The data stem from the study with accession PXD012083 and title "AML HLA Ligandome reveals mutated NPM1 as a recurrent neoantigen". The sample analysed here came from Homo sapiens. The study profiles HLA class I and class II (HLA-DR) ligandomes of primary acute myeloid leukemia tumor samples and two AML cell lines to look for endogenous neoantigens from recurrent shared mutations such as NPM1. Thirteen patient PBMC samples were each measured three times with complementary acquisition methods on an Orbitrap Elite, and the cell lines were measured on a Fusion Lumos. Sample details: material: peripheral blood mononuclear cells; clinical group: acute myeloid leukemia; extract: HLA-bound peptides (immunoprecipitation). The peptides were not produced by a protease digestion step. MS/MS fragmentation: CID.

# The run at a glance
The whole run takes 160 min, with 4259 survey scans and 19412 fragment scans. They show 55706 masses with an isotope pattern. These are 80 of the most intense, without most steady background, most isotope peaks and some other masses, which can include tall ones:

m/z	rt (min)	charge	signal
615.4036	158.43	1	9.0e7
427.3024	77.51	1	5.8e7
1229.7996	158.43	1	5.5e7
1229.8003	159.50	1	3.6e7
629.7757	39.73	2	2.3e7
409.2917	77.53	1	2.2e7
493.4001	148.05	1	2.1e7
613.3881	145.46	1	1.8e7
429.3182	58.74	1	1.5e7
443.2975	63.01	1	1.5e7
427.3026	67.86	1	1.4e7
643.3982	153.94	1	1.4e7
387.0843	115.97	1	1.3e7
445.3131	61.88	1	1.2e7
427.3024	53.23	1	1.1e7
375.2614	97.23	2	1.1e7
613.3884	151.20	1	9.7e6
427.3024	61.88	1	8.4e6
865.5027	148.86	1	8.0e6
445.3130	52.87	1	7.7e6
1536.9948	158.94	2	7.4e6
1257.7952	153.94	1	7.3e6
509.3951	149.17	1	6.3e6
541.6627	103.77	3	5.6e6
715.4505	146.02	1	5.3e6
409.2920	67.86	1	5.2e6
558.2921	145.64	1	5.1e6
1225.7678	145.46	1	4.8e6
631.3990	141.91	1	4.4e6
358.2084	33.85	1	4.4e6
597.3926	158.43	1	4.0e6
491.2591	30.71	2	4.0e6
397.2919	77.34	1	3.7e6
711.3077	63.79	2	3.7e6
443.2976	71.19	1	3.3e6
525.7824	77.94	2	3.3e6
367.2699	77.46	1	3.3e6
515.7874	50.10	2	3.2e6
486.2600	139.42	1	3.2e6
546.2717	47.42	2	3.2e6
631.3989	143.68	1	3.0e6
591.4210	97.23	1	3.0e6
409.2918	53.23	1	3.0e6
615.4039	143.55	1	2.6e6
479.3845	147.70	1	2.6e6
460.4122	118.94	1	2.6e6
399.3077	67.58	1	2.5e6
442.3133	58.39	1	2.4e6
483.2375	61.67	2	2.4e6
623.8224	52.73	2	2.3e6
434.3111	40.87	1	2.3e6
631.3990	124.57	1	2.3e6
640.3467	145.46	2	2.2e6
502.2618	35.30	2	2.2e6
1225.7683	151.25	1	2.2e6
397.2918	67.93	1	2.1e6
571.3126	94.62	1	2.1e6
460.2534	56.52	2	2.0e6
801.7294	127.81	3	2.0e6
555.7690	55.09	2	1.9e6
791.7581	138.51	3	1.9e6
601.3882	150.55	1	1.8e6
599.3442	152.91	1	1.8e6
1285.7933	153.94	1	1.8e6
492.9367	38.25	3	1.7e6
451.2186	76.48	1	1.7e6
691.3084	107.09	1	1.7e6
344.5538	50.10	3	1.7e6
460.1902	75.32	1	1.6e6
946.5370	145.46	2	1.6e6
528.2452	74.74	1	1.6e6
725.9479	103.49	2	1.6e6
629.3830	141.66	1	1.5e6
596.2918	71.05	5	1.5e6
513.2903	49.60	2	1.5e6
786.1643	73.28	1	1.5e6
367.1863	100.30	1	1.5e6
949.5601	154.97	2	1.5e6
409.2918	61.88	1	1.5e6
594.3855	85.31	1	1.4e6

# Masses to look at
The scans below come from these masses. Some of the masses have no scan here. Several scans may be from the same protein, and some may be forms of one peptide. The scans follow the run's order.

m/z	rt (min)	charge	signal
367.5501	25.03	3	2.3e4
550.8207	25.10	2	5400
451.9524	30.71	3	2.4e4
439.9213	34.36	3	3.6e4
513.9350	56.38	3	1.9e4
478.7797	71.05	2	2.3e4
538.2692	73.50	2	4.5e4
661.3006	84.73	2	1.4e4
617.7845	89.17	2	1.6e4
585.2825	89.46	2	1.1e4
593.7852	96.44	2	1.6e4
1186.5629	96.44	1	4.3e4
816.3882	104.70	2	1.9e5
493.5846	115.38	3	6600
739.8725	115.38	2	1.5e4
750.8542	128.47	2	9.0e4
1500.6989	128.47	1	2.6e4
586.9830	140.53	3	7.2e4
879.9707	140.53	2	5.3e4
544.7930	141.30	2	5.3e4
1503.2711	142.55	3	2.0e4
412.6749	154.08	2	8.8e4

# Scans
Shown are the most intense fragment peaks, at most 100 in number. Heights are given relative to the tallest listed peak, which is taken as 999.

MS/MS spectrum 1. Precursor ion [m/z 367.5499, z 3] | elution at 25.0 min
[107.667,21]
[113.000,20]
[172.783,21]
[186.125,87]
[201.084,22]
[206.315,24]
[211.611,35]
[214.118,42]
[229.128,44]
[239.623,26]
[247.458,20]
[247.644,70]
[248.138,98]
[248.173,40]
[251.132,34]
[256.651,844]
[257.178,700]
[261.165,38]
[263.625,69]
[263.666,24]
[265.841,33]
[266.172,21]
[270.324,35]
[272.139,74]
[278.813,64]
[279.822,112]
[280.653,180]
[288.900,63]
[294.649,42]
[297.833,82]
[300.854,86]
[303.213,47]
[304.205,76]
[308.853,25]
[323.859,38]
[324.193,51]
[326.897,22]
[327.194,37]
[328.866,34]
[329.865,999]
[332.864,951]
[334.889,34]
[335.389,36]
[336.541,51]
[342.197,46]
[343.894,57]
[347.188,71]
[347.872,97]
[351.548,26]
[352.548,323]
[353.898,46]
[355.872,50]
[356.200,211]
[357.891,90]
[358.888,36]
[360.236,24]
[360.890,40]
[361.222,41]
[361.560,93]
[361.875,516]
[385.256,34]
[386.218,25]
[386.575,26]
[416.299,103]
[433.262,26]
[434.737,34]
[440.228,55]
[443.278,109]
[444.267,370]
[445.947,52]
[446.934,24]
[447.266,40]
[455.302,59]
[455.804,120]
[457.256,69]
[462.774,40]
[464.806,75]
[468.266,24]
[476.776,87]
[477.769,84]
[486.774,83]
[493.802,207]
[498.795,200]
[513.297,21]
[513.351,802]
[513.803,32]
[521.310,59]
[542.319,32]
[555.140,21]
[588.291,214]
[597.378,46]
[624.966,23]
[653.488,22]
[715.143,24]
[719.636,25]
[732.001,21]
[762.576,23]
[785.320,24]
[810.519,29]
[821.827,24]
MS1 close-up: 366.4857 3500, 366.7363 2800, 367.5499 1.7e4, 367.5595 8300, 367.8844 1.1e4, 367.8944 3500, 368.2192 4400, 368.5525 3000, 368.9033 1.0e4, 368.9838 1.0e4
Hits:
#1 NVRSMPIRK	99%
Protein: Large ribosomal subunit protein uL24 (RPL26, P61254) (or a close relative)
Fragment assignments: 513.351: y4 | 257.178: y4++ | 361.875: prec-NH3+++ | 444.267: y7++ | 588.291: b5 | 493.802: y8++ | 416.299: y3 | 186.125: a2 | 477.769: b8++ | 457.256: b4 | 440.228: b4-NH3 | 303.213: y2 | 229.128: b4++ | 214.118: b2 | 294.649: b5++

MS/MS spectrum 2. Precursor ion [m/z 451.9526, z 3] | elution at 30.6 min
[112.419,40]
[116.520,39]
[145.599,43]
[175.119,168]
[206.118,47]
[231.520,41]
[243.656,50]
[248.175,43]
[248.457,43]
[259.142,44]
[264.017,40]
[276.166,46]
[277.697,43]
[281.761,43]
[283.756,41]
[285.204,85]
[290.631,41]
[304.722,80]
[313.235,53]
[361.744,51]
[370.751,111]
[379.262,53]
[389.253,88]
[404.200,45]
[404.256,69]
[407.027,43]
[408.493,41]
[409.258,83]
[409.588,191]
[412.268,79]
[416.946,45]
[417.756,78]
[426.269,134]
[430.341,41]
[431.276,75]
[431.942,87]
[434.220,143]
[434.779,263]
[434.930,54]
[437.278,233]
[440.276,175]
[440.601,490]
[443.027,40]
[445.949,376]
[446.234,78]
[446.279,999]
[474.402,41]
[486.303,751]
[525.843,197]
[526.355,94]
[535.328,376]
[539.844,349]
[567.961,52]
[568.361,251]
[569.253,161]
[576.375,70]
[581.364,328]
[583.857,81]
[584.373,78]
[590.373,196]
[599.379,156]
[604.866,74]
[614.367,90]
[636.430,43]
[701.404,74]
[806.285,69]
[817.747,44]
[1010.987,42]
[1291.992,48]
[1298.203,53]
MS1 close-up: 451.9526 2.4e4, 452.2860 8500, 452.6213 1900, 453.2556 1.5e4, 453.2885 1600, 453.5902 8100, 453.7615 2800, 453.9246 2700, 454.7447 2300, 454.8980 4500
Hits:
#1 KRIRVSQPLTR	99%
Protein: Sestrin-3 (SESN3, P58005)
Fragment assignments: 446.279: prec-NH3+++ | 486.303: y4 | 535.328: y9++ | 445.949: prec-H2O+++ | 539.844: b9++ | 581.364: b10-H2O++ | 434.779: b7++ | 590.373: b10++ | 175.119: y1 | 426.269: b7-NH3++ | 370.751: b6++ | 614.367: y5 | 389.253: y3 | 285.204: b2 | 409.258: y10+++ | 604.866: y10-NH3++ | 701.404: y6 | 361.744: b6-H2O++ | 243.656: y4++ | 276.166: y2 | 259.142: y2-NH3 | 277.697: b4++ | 636.430: b5-NH3

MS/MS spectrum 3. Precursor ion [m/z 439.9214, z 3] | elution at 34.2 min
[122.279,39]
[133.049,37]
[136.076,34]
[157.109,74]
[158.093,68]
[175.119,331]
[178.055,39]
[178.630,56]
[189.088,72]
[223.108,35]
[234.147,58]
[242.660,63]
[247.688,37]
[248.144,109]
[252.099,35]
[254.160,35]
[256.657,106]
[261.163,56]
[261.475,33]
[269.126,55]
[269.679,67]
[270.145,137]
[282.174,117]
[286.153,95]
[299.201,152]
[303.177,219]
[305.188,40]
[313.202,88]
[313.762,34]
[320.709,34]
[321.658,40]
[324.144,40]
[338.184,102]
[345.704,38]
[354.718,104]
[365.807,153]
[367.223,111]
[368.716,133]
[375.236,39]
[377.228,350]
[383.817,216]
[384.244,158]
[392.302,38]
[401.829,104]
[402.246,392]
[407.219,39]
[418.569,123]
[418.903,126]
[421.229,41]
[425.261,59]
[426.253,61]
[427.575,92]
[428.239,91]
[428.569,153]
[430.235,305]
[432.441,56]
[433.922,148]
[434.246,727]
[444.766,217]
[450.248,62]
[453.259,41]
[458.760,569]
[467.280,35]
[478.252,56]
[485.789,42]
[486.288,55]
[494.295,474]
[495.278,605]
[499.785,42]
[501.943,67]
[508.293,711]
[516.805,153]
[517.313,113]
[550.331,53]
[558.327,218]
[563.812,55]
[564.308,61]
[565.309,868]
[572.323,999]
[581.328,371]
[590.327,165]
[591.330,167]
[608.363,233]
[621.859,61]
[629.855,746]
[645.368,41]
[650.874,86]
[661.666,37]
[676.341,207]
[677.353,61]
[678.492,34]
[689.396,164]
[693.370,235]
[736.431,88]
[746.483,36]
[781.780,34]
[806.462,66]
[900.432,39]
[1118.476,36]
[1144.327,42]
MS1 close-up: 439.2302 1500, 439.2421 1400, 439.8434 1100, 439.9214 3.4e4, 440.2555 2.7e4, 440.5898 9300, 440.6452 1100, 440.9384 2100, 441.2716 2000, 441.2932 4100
Hits:
#1 RRAQLQYVQR	99%
Protein: GEM-interacting protein (GMIP, Q9P107)
Fragment assignments: 572.323: b9++ | 565.309: y4 | 434.246: prec-NH3+++ | 508.293: b8++ | 495.278: b4-NH3 | 458.760: b7++ | 494.295: b4-H2O | 402.246: y3 | 581.328: y9++ | 377.228: b6++ | 175.119: y1 | 693.370: y5 | 608.363: b5-NH3 | 303.177: y2 | 676.341: y5-NH3 | 384.244: b3 | 433.922: prec-H2O+++ | 368.716: b6-NH3++ | 367.223: b3-NH3 | 248.144: b4-NH3++ | 256.657: b4++ | 286.153: y2-NH3 | 313.202: b5++ | 157.109: b2++ | 158.093: y1-NH3 | 450.248: b7-NH3++ | 563.812: b9-NH3++ | 499.785: b8-NH3++ | 136.076: imm Y

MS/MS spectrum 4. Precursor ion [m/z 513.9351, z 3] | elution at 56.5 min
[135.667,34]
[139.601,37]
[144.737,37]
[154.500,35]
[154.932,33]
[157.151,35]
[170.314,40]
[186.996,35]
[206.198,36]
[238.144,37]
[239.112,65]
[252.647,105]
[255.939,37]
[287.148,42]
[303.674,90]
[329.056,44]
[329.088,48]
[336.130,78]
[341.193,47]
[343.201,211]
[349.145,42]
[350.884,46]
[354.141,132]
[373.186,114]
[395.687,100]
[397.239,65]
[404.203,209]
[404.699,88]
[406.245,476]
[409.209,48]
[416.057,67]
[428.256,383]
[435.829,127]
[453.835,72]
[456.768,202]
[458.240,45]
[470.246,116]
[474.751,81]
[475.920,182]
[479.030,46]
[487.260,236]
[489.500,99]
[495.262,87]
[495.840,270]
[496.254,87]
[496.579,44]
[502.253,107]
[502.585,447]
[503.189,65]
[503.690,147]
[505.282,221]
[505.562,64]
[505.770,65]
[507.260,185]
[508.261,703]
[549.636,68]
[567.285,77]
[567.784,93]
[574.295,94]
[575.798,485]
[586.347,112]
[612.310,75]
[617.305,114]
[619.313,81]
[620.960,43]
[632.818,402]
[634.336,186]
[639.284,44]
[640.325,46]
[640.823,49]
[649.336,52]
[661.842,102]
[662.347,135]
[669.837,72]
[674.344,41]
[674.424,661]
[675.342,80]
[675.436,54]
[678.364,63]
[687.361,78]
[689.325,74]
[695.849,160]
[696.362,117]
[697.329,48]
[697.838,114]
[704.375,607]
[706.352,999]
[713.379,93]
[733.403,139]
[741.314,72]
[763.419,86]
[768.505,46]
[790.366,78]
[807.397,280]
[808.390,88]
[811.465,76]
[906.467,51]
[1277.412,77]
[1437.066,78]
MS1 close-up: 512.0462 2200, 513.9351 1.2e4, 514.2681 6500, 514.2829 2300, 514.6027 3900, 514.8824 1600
Hits:
#1 KFNPFVTSDRSKN	99%
Protein: Large ribosomal subunit protein uL24 (RPL26, P61254) (or a close relative)
Fragment assignments: 706.352: y6 | 508.261: prec-NH3+++ | 704.375: b12++ | 575.798: y10++ | 632.818: y11++ | 807.397: y7 | 487.260: b4 | 404.203: y7++ | 634.336: b5 | 733.403: b6 | 470.246: b4-NH3 | 697.838: y12-NH3++ | 617.305: b5-NH3 | 373.186: b3-NH3 | 252.647: y4++ | 395.687: y7-NH3++ | 567.784: y10-NH3++ isotope | 619.313: y5 | 790.366: y7-NH3 | 567.285: y10-NH3++ | 689.325: y6-NH3 | 906.467: y8 | 640.823: b11++ isotope | 640.325: b11++ | 458.240: int NPFV

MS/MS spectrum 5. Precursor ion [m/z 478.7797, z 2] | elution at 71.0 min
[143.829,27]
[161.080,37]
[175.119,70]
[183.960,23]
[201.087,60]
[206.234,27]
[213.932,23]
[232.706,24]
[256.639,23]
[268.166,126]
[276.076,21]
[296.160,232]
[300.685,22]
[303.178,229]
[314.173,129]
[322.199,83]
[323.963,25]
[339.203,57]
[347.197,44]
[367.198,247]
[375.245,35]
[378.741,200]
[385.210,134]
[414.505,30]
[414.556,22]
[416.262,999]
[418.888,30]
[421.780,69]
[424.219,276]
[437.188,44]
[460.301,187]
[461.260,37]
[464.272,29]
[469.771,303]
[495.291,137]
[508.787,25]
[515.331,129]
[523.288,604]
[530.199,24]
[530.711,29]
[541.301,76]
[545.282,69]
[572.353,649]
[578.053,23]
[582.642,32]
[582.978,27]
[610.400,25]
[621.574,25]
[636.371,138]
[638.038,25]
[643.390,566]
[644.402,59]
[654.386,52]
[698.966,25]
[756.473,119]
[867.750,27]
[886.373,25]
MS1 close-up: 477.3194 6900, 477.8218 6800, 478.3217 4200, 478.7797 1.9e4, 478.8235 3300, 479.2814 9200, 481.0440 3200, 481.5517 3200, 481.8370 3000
Hits:
#1 EAIAGVLQR	99%
Protein: Synaptotagmin-like protein 1 (SYTL1, Q8IYJ3)
Fragment assignments: 416.262: y3 | 572.353: y5 | 523.288: b6-H2O | 643.390: y6 | 469.771: prec-H2O++ | 424.219: b5-H2O | 367.198: b4-H2O | 296.160: b3-H2O | 303.178: y2 | 378.741: y7++ | 636.371: b7-H2O | 385.210: b4 | 314.173: b3 | 515.331: y4 | 756.473: y7 | 322.199: y6++ | 541.301: b6 | 175.119: y1 | 201.087: b2 | 654.386: b7

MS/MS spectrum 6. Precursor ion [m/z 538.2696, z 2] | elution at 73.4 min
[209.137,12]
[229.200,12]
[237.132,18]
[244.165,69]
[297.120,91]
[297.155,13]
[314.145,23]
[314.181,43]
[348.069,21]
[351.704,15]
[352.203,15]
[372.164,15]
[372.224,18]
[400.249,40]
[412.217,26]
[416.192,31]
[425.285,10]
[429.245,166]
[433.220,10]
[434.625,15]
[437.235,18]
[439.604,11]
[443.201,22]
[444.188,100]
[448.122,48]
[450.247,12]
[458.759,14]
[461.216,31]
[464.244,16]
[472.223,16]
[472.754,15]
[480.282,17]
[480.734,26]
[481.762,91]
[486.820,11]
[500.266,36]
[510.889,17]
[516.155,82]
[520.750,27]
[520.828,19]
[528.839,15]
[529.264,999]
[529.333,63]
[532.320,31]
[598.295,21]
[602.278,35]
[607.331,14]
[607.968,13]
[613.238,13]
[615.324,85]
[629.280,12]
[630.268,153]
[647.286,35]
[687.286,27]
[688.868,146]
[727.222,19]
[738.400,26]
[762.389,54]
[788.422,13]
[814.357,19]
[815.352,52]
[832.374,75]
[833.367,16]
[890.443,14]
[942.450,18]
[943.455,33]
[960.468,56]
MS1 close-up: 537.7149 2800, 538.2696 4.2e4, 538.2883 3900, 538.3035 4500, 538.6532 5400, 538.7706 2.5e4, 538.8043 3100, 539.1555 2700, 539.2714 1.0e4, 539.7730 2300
Hits:
#1 QGQFWGQKP	99%
Protein: Heterogeneous nuclear ribonucleoprotein U (HNRNPU, Q00839)
Fragment assignments: 529.264: prec-H2O++ | 429.245: y4 | 630.268: b5-NH3 | 444.188: b4-NH3 | 297.120: b3-NH3 | 615.324: y5 | 832.374: b7 | 244.165: y2 | 960.468: b8 | 762.389: y6 | 815.352: b7-NH3 | 314.181: int GQK | 647.286: b5 | 461.216: b4 | 687.286: b6-NH3 | 412.217: y4-NH3 | 480.734: b8++ | 314.145: b3 | 443.201: b4-H2O | 598.295: y5-NH3 | 814.357: b7-H2O | 942.450: b8-H2O | 372.224: y3 | 472.223: b8-NH3++ | 372.164: int WGQ | 890.443: y7 | 629.280: b5-H2O | 433.220: a4

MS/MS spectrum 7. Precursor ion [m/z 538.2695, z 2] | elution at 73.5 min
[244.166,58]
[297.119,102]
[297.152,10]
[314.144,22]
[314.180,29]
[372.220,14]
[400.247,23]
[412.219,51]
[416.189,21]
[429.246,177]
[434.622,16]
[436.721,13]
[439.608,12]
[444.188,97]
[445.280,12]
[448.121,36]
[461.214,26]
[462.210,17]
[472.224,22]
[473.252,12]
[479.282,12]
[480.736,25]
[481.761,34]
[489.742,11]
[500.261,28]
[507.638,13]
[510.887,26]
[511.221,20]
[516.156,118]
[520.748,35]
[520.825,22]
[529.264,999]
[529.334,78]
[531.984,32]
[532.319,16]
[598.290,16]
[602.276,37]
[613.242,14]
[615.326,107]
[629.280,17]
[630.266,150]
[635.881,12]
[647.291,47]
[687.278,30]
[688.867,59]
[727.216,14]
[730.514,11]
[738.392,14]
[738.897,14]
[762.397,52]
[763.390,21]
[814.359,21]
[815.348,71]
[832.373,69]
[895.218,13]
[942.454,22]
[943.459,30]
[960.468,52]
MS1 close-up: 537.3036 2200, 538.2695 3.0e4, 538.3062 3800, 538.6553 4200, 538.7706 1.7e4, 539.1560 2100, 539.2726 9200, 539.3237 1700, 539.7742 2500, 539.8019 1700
Same precursor as scan 6 and at about the same time. Recurring here: scan 6's b7, b8, b8++, y2, y3, y4, y5 and y6.
Hits:
#1 QGQFWGQKP	99%
Protein: Heterogeneous nuclear ribonucleoprotein U (HNRNPU, Q00839)
Fragment assignments: 529.264: prec-H2O++ | 429.246: y4 | 630.266: b5-NH3 | 615.326: y5 | 297.119: b3-NH3 | 444.188: b4-NH3 | 815.348: b7-NH3 | 832.373: b7 | 244.166: y2 | 960.468: b8 | 762.397: y6 | 412.219: y4-NH3 | 647.291: b5 | 687.278: b6-NH3 | 314.180: int GQK | 500.261: int WGQK | 461.214: b4 | 480.736: b8++ | 942.454: b8-H2O | 472.224: b8-NH3++ | 314.144: b3 | 814.359: b7-H2O | 462.210: int QFW | 629.280: b5-H2O | 598.290: y5-NH3 | 372.220: y3

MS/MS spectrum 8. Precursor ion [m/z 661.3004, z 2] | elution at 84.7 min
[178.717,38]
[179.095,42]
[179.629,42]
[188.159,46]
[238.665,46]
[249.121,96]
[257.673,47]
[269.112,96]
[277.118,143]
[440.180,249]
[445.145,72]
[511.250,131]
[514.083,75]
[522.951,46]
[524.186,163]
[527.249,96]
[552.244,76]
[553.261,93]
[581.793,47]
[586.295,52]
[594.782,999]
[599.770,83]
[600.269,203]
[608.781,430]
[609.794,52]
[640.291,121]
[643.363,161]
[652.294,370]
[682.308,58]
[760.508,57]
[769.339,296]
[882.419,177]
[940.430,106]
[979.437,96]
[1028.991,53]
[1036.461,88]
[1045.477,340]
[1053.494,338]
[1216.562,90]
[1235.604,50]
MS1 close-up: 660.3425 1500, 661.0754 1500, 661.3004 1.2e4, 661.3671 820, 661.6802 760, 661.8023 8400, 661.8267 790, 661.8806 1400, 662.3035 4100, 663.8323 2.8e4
Hits:
#1 FEYIEENKYS	98%
Protein: Heterogeneous nuclear ribonucleoprotein U (HNRNPU, Q00839)
Fragment assignments: 608.781: b9++ | 652.294: prec-H2O++ | 1045.477: y8 | 1053.494: b8 | 769.339: y6 | 440.180: b3 | 600.269: b9-NH3++ | 882.419: y7 | 277.118: b2 | 511.250: y4 | 640.291: y5 | 269.112: y2 | 249.121: a2 | 527.249: b8++ | 553.261: b4 | 1216.562: b9 | 1036.461: b8-NH3 | 599.770: b9-H2O++ | 682.308: b5

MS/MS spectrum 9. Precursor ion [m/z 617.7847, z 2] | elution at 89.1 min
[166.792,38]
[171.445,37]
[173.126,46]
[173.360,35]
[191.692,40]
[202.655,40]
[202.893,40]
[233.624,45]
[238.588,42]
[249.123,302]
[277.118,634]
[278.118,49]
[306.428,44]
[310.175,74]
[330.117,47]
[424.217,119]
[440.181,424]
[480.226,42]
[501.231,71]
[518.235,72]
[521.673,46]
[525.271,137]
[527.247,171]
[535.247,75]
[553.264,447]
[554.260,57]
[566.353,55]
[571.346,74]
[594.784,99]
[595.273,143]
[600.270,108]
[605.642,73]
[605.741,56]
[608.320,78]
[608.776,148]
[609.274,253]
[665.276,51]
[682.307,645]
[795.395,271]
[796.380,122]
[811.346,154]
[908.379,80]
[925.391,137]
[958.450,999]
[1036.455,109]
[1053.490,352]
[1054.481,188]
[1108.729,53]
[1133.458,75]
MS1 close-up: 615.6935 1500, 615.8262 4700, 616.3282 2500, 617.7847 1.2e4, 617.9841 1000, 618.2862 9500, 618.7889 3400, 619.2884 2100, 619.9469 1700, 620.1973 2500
Against scan 8, this peptide measures about 87.03 Da lighter. Shared peaks include scan 8's b2, b3, b4, b5, b8 and b8++. Moved by the same mass: that scan's y4 to 424.217 (y3 here), y8 to 958.450 (y7 here).
Hits:
#1 FEYIEENKY	99%
Protein: Heterogeneous nuclear ribonucleoprotein U (HNRNPU, Q00839)
Fragment assignments: 958.450: y7 | 682.307: b5 | 277.118: b2 | 553.264: b4 | 440.181: b3 | 1053.490: b8 | 249.123: a2 | 609.274: prec-NH3++ | 527.247: b8++ | 811.346: b6 | 608.776: prec-H2O++ | 525.271: a4 | 925.391: b7 | 424.217: y3 | 1036.455: b8-NH3 | 535.247: y4-H2O | 310.175: y2 | 501.231: int EENK | 665.276: y5-NH3

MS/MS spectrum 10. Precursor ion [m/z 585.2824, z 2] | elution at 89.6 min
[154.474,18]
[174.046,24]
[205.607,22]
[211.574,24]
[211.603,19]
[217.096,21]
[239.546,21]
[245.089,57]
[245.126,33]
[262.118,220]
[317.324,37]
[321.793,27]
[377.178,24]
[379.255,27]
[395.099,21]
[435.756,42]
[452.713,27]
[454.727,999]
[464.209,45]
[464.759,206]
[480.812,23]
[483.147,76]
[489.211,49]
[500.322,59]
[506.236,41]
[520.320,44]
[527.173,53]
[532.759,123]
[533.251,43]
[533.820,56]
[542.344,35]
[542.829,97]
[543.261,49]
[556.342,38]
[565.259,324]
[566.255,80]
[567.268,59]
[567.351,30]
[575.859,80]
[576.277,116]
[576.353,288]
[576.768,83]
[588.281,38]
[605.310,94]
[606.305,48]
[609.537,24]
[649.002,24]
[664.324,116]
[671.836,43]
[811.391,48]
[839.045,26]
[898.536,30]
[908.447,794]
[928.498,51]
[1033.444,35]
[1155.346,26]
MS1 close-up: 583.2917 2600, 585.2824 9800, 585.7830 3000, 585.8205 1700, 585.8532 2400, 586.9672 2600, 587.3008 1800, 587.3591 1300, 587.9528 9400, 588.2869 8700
Hits:
#1 FNPFVTSDRS	99%
Protein: Large ribosomal subunit protein uL24 (RPL26, P61254) (or a close relative)
Fragment assignments: 454.727: y8++ | 908.447: y8 | 565.259: y5 | 262.118: b2 | 532.759: b9++ | 576.277: prec-H2O++ | 664.324: y6 | 605.310: b5 | 576.768: prec-NH3++ | 245.089: b2-NH3 | 489.211: b4-NH3 | 811.391: y7 | 464.209: y4 | 506.236: b4 | 588.281: b5-NH3 | 245.126: y2-NH3 | 377.178: y3

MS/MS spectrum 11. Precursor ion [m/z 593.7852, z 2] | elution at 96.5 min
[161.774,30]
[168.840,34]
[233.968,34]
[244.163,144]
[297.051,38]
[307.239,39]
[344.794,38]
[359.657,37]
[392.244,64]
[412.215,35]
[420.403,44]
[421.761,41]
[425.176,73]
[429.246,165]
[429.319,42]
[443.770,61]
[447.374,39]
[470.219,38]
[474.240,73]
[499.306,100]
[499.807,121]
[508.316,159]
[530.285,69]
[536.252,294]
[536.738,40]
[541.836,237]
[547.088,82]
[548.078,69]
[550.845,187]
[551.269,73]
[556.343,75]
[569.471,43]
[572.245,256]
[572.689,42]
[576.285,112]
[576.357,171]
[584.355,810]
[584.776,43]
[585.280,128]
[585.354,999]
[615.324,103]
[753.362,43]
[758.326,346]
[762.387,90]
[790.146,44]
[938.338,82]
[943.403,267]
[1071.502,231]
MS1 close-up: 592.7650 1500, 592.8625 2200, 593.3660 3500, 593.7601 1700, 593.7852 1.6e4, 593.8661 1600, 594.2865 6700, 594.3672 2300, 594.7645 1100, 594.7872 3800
Relative to scan 6, the neutral mass is about 111.03 Da heavier. The peaks in common include that scan's y2, y4, y5 and y6. Shifted by that mass: that scan's b3 to 425.176 (b4 here), b4 to 572.245 (b5 here), b5 to 758.326 (b6 here), b7 to 943.403 (b8 here), b8 to 1071.502 (b9 here).
Hits:
#1 (pyro)-QQGQFWGQKP	99%
Protein: Heterogeneous nuclear ribonucleoprotein U (HNRNPU, Q00839)
Fragment assignments: 758.326: b6 | 536.252: b9++ | 943.403: b8 | 572.245: b5 | 1071.502: b9 | 429.246: y4 | 244.163: y2 | 585.280: prec-NH3++ | 615.324: y5 | 762.387: y6 | 425.176: b4 | 474.240: y8++ | 584.776: prec-H2O++ | 412.215: y4-NH3

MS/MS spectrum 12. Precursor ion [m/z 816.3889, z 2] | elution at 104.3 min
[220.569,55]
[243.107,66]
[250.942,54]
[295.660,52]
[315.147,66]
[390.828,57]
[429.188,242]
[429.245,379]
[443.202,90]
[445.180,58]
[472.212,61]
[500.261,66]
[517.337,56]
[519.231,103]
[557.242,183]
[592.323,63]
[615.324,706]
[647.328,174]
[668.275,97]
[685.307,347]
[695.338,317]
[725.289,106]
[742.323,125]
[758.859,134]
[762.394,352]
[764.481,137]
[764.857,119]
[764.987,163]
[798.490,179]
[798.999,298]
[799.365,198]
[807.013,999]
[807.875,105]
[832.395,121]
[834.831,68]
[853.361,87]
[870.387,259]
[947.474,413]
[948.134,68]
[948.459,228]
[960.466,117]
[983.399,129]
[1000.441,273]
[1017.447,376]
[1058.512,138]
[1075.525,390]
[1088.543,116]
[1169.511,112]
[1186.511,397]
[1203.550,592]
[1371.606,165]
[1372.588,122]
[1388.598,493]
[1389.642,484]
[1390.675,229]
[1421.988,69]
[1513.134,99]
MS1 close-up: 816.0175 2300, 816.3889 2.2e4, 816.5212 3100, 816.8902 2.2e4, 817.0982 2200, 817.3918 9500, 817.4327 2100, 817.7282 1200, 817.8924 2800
Relative to scan 6, this peptide measures about 556.24 Da heavier. Recurring here: scan 6's y4, y5 and y6. Shifted by that mass, divided by the ion's charge: that scan's b3 to 870.387 (b7 here), b4 to 1017.447 (b8 here), b5 to 1203.550 (b9 here), b7 to 1388.598 (b11 here), b8++ to 758.859 (b12++ here).
Hits:
#1 NQWQQGQFWGQKP	99%
Protein: Heterogeneous nuclear ribonucleoprotein U (HNRNPU, Q00839)
Fragment assignments: 615.324: y5 | 1203.550: b9 | 1388.598: b11 | 1389.642: y11 | 947.474: y8 | 1186.511: b9-NH3 | 1075.525: y9 | 429.245: y4 | 1017.447: b8 | 762.394: y6 | 685.307: b5 | 695.338: y11++ | 1000.441: b8-NH3 | 870.387: b7 | 429.188: b3 | 557.242: b4 | 1371.606: b11-NH3 | 1058.512: y9-NH3 | 758.859: b12++ | 742.323: b6 | 725.289: b6-NH3 | 807.875: prec-NH3++ | 519.231: int GQFW | 668.275: b5-NH3 | 443.202: int QWQ | 853.361: b7-NH3 | 243.107: b2 | 500.261: int WGQK | 315.147: int QW

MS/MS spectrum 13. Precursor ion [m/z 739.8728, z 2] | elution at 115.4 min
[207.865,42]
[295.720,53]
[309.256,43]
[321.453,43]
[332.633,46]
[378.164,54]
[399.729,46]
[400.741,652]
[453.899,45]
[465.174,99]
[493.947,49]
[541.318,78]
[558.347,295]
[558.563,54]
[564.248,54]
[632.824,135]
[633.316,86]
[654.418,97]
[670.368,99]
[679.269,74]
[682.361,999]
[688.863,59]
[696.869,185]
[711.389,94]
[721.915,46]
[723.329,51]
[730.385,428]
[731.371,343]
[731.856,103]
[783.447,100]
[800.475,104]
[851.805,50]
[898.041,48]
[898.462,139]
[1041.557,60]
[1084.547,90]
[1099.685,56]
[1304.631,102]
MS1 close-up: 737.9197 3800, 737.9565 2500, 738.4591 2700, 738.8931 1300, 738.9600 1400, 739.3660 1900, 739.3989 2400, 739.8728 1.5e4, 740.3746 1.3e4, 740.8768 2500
Hits:
#1 DVYWDIEGAVRR	99%
Protein: GPI-anchor transamidase component PIGS (PIGS, Q96S52)
Fragment assignments: 682.361: y11++ | 400.741: y7++ | 558.347: y5 | 898.462: y8-NH3 | 632.824: y10++ | 800.475: y7 | 1304.631: b11 | 783.447: y7-NH3 | 670.368: y6-NH3 | 465.174: int YWD | 1084.547: y9-NH3 | 541.318: y5-NH3 | 679.269: b5 | 378.164: b3 | 564.248: b4

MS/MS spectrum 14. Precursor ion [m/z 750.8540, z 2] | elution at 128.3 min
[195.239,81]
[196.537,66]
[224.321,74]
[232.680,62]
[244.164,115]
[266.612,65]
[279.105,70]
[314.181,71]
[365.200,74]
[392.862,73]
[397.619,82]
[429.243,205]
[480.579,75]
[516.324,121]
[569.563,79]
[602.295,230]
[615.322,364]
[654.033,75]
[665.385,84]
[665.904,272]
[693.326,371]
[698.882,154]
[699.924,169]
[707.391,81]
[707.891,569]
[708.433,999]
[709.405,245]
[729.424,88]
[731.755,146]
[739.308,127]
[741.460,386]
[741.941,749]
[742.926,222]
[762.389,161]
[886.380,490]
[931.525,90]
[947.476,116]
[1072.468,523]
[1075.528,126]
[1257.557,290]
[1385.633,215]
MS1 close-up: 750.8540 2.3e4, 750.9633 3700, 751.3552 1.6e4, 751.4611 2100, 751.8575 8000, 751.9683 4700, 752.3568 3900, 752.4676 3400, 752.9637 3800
Relative to scan 11, the neutral mass is about 314.14 Da heavier. Shared peaks include scan 11's y2, y4, y5 and y6. Shifted by that mass, divided by the ion's charge: that scan's b4 to 739.308 (b6 here), b5 to 886.380 (b7 here), b6 to 1072.468 (b8 here), b9 to 1385.633 (b11 here), b9++ to 693.326 (b11++ here).
Hits:
#1 (pyro)-QWQQGQFWGQKP	99%
Protein: Heterogeneous nuclear ribonucleoprotein U (HNRNPU, Q00839)
Fragment assignments: 1072.468: b8 | 886.380: b7 | 693.326: b11++ | 615.322: y5 | 602.295: y10++ | 1385.633: b11 | 429.243: y4 | 762.389: y6 | 739.308: b6 | 1075.528: y9 | 947.476: y8 | 244.164: y2 | 314.181: int GQK

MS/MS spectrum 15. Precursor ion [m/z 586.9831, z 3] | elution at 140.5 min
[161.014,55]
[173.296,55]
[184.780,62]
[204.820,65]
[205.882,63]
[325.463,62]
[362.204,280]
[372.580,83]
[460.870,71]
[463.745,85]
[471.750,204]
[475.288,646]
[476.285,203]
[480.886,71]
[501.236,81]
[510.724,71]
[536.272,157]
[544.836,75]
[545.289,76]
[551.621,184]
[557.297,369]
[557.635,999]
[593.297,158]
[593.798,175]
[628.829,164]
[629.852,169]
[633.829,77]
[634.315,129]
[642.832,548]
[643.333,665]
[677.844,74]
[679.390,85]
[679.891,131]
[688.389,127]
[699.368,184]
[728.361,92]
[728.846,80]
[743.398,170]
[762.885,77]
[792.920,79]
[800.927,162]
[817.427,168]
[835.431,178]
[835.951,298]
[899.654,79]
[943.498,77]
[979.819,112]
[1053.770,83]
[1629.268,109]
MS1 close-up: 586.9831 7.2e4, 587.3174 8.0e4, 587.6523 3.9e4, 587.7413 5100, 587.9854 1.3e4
Hits:
#1 SADQVTRALENVLSGKA	99%
Protein: NADH dehydrogenase [ubiquinone] 1 alpha subcomplex subunit 2 (NDUFA2, O43678)
Fragment assignments: 643.333: b12++ isotope | 475.288: y5 | 642.832: b12++ | 362.204: y4 | 471.750: b9++ | 699.368: b13++ | 835.431: b16++ | 593.798: b11++ isotope | 629.852: y12++ | 817.427: y8 | 800.927: y15++ | 593.297: b11++ | 536.272: b10++ | 679.891: y13++ isotope | 634.315: b12-NH3++ | 688.389: y7 | 679.390: y13++ | 501.236: b5 | 633.829: b12-H2O++ | 762.885: b15-NH3++

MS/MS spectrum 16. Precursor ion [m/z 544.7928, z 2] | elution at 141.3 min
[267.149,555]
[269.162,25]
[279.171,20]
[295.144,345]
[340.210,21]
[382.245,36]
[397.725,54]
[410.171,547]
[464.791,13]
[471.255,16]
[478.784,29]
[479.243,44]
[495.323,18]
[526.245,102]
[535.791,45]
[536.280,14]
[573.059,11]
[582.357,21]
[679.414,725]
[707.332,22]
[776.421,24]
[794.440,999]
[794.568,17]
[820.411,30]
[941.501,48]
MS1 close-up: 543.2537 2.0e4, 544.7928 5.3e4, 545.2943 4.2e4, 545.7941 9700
Hits:
#1 FFDPSLLHL	99%
Protein: GPI-anchor transamidase component PIGS (PIGS, Q96S52)
Fragment assignments: 794.440: y7 | 679.414: y6 | 267.149: a2 | 410.171: b3 | 295.144: b2 | 397.725: y7++ | 941.501: y8 | 535.791: prec-H2O++ | 479.243: b8++ | 382.245: y3 | 820.411: b7 | 269.162: y2 | 776.421: y7-H2O | 707.332: b6 | 340.210: y6++ | 582.357: y5 | 495.323: y4 | 471.255: y8++ | 536.280: prec-NH3++

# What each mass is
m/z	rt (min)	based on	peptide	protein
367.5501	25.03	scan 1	NVRSMPIRK	RPL26 (or a close relative)
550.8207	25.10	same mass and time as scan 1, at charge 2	NVRSMPIRK	RPL26 (or a close relative)
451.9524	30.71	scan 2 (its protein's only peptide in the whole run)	KRIRVSQPLTR	SESN3 (rests on one peptide)
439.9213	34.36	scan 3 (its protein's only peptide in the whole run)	RRAQLQYVQR	GMIP (rests on one peptide)
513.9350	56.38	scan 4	KFNPFVTSDRSKN	RPL26 (or a close relative)
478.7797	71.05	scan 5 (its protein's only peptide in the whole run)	EAIAGVLQR	SYTL1 (rests on one peptide)
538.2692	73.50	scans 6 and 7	QGQFWGQKP	HNRNPU
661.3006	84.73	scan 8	FEYIEENKYS	HNRNPU
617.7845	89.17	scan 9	FEYIEENKY	HNRNPU
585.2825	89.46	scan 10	FNPFVTSDRS	RPL26 (or a close relative)
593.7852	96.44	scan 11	(pyro)-QQGQFWGQKP	HNRNPU
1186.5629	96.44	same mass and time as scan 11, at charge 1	(pyro)-QQGQFWGQKP	HNRNPU
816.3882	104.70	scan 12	NQWQQGQFWGQKP	HNRNPU
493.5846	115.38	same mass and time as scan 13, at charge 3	DVYWDIEGAVRR	PIGS
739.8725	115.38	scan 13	DVYWDIEGAVRR	PIGS
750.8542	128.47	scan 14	(pyro)-QWQQGQFWGQKP	HNRNPU
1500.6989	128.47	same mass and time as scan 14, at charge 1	(pyro)-QWQQGQFWGQKP	HNRNPU
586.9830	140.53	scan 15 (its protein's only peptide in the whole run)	SADQVTRALENVLSGKA	NDUFA2 (rests on one peptide)
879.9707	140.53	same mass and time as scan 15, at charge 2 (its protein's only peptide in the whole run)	SADQVTRALENVLSGKA	NDUFA2 (rests on one peptide)
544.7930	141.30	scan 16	FFDPSLLHL	PIGS
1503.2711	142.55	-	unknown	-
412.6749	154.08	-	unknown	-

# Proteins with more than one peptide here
- Scans 1, 4 and 10: 3 peptides of Large ribosomal subunit protein uL24 (RPL26, P61254). These scans cover residues 2-14 and 43-51 of its 145 residues. Each could also come from a close relative.
- Scans 6, 7, 8, 9, 11, 12 and 14: 6 peptides of Heterogeneous nuclear ribonucleoprotein U (HNRNPU, Q00839). These scans cover residues 258-267 and 803-815 of its 825 residues.
- Scans 13 and 16: 2 peptides of GPI-anchor transamidase component PIGS (PIGS, Q96S52). These scans cover residues 242-253 and 502-510 of its 555 residues.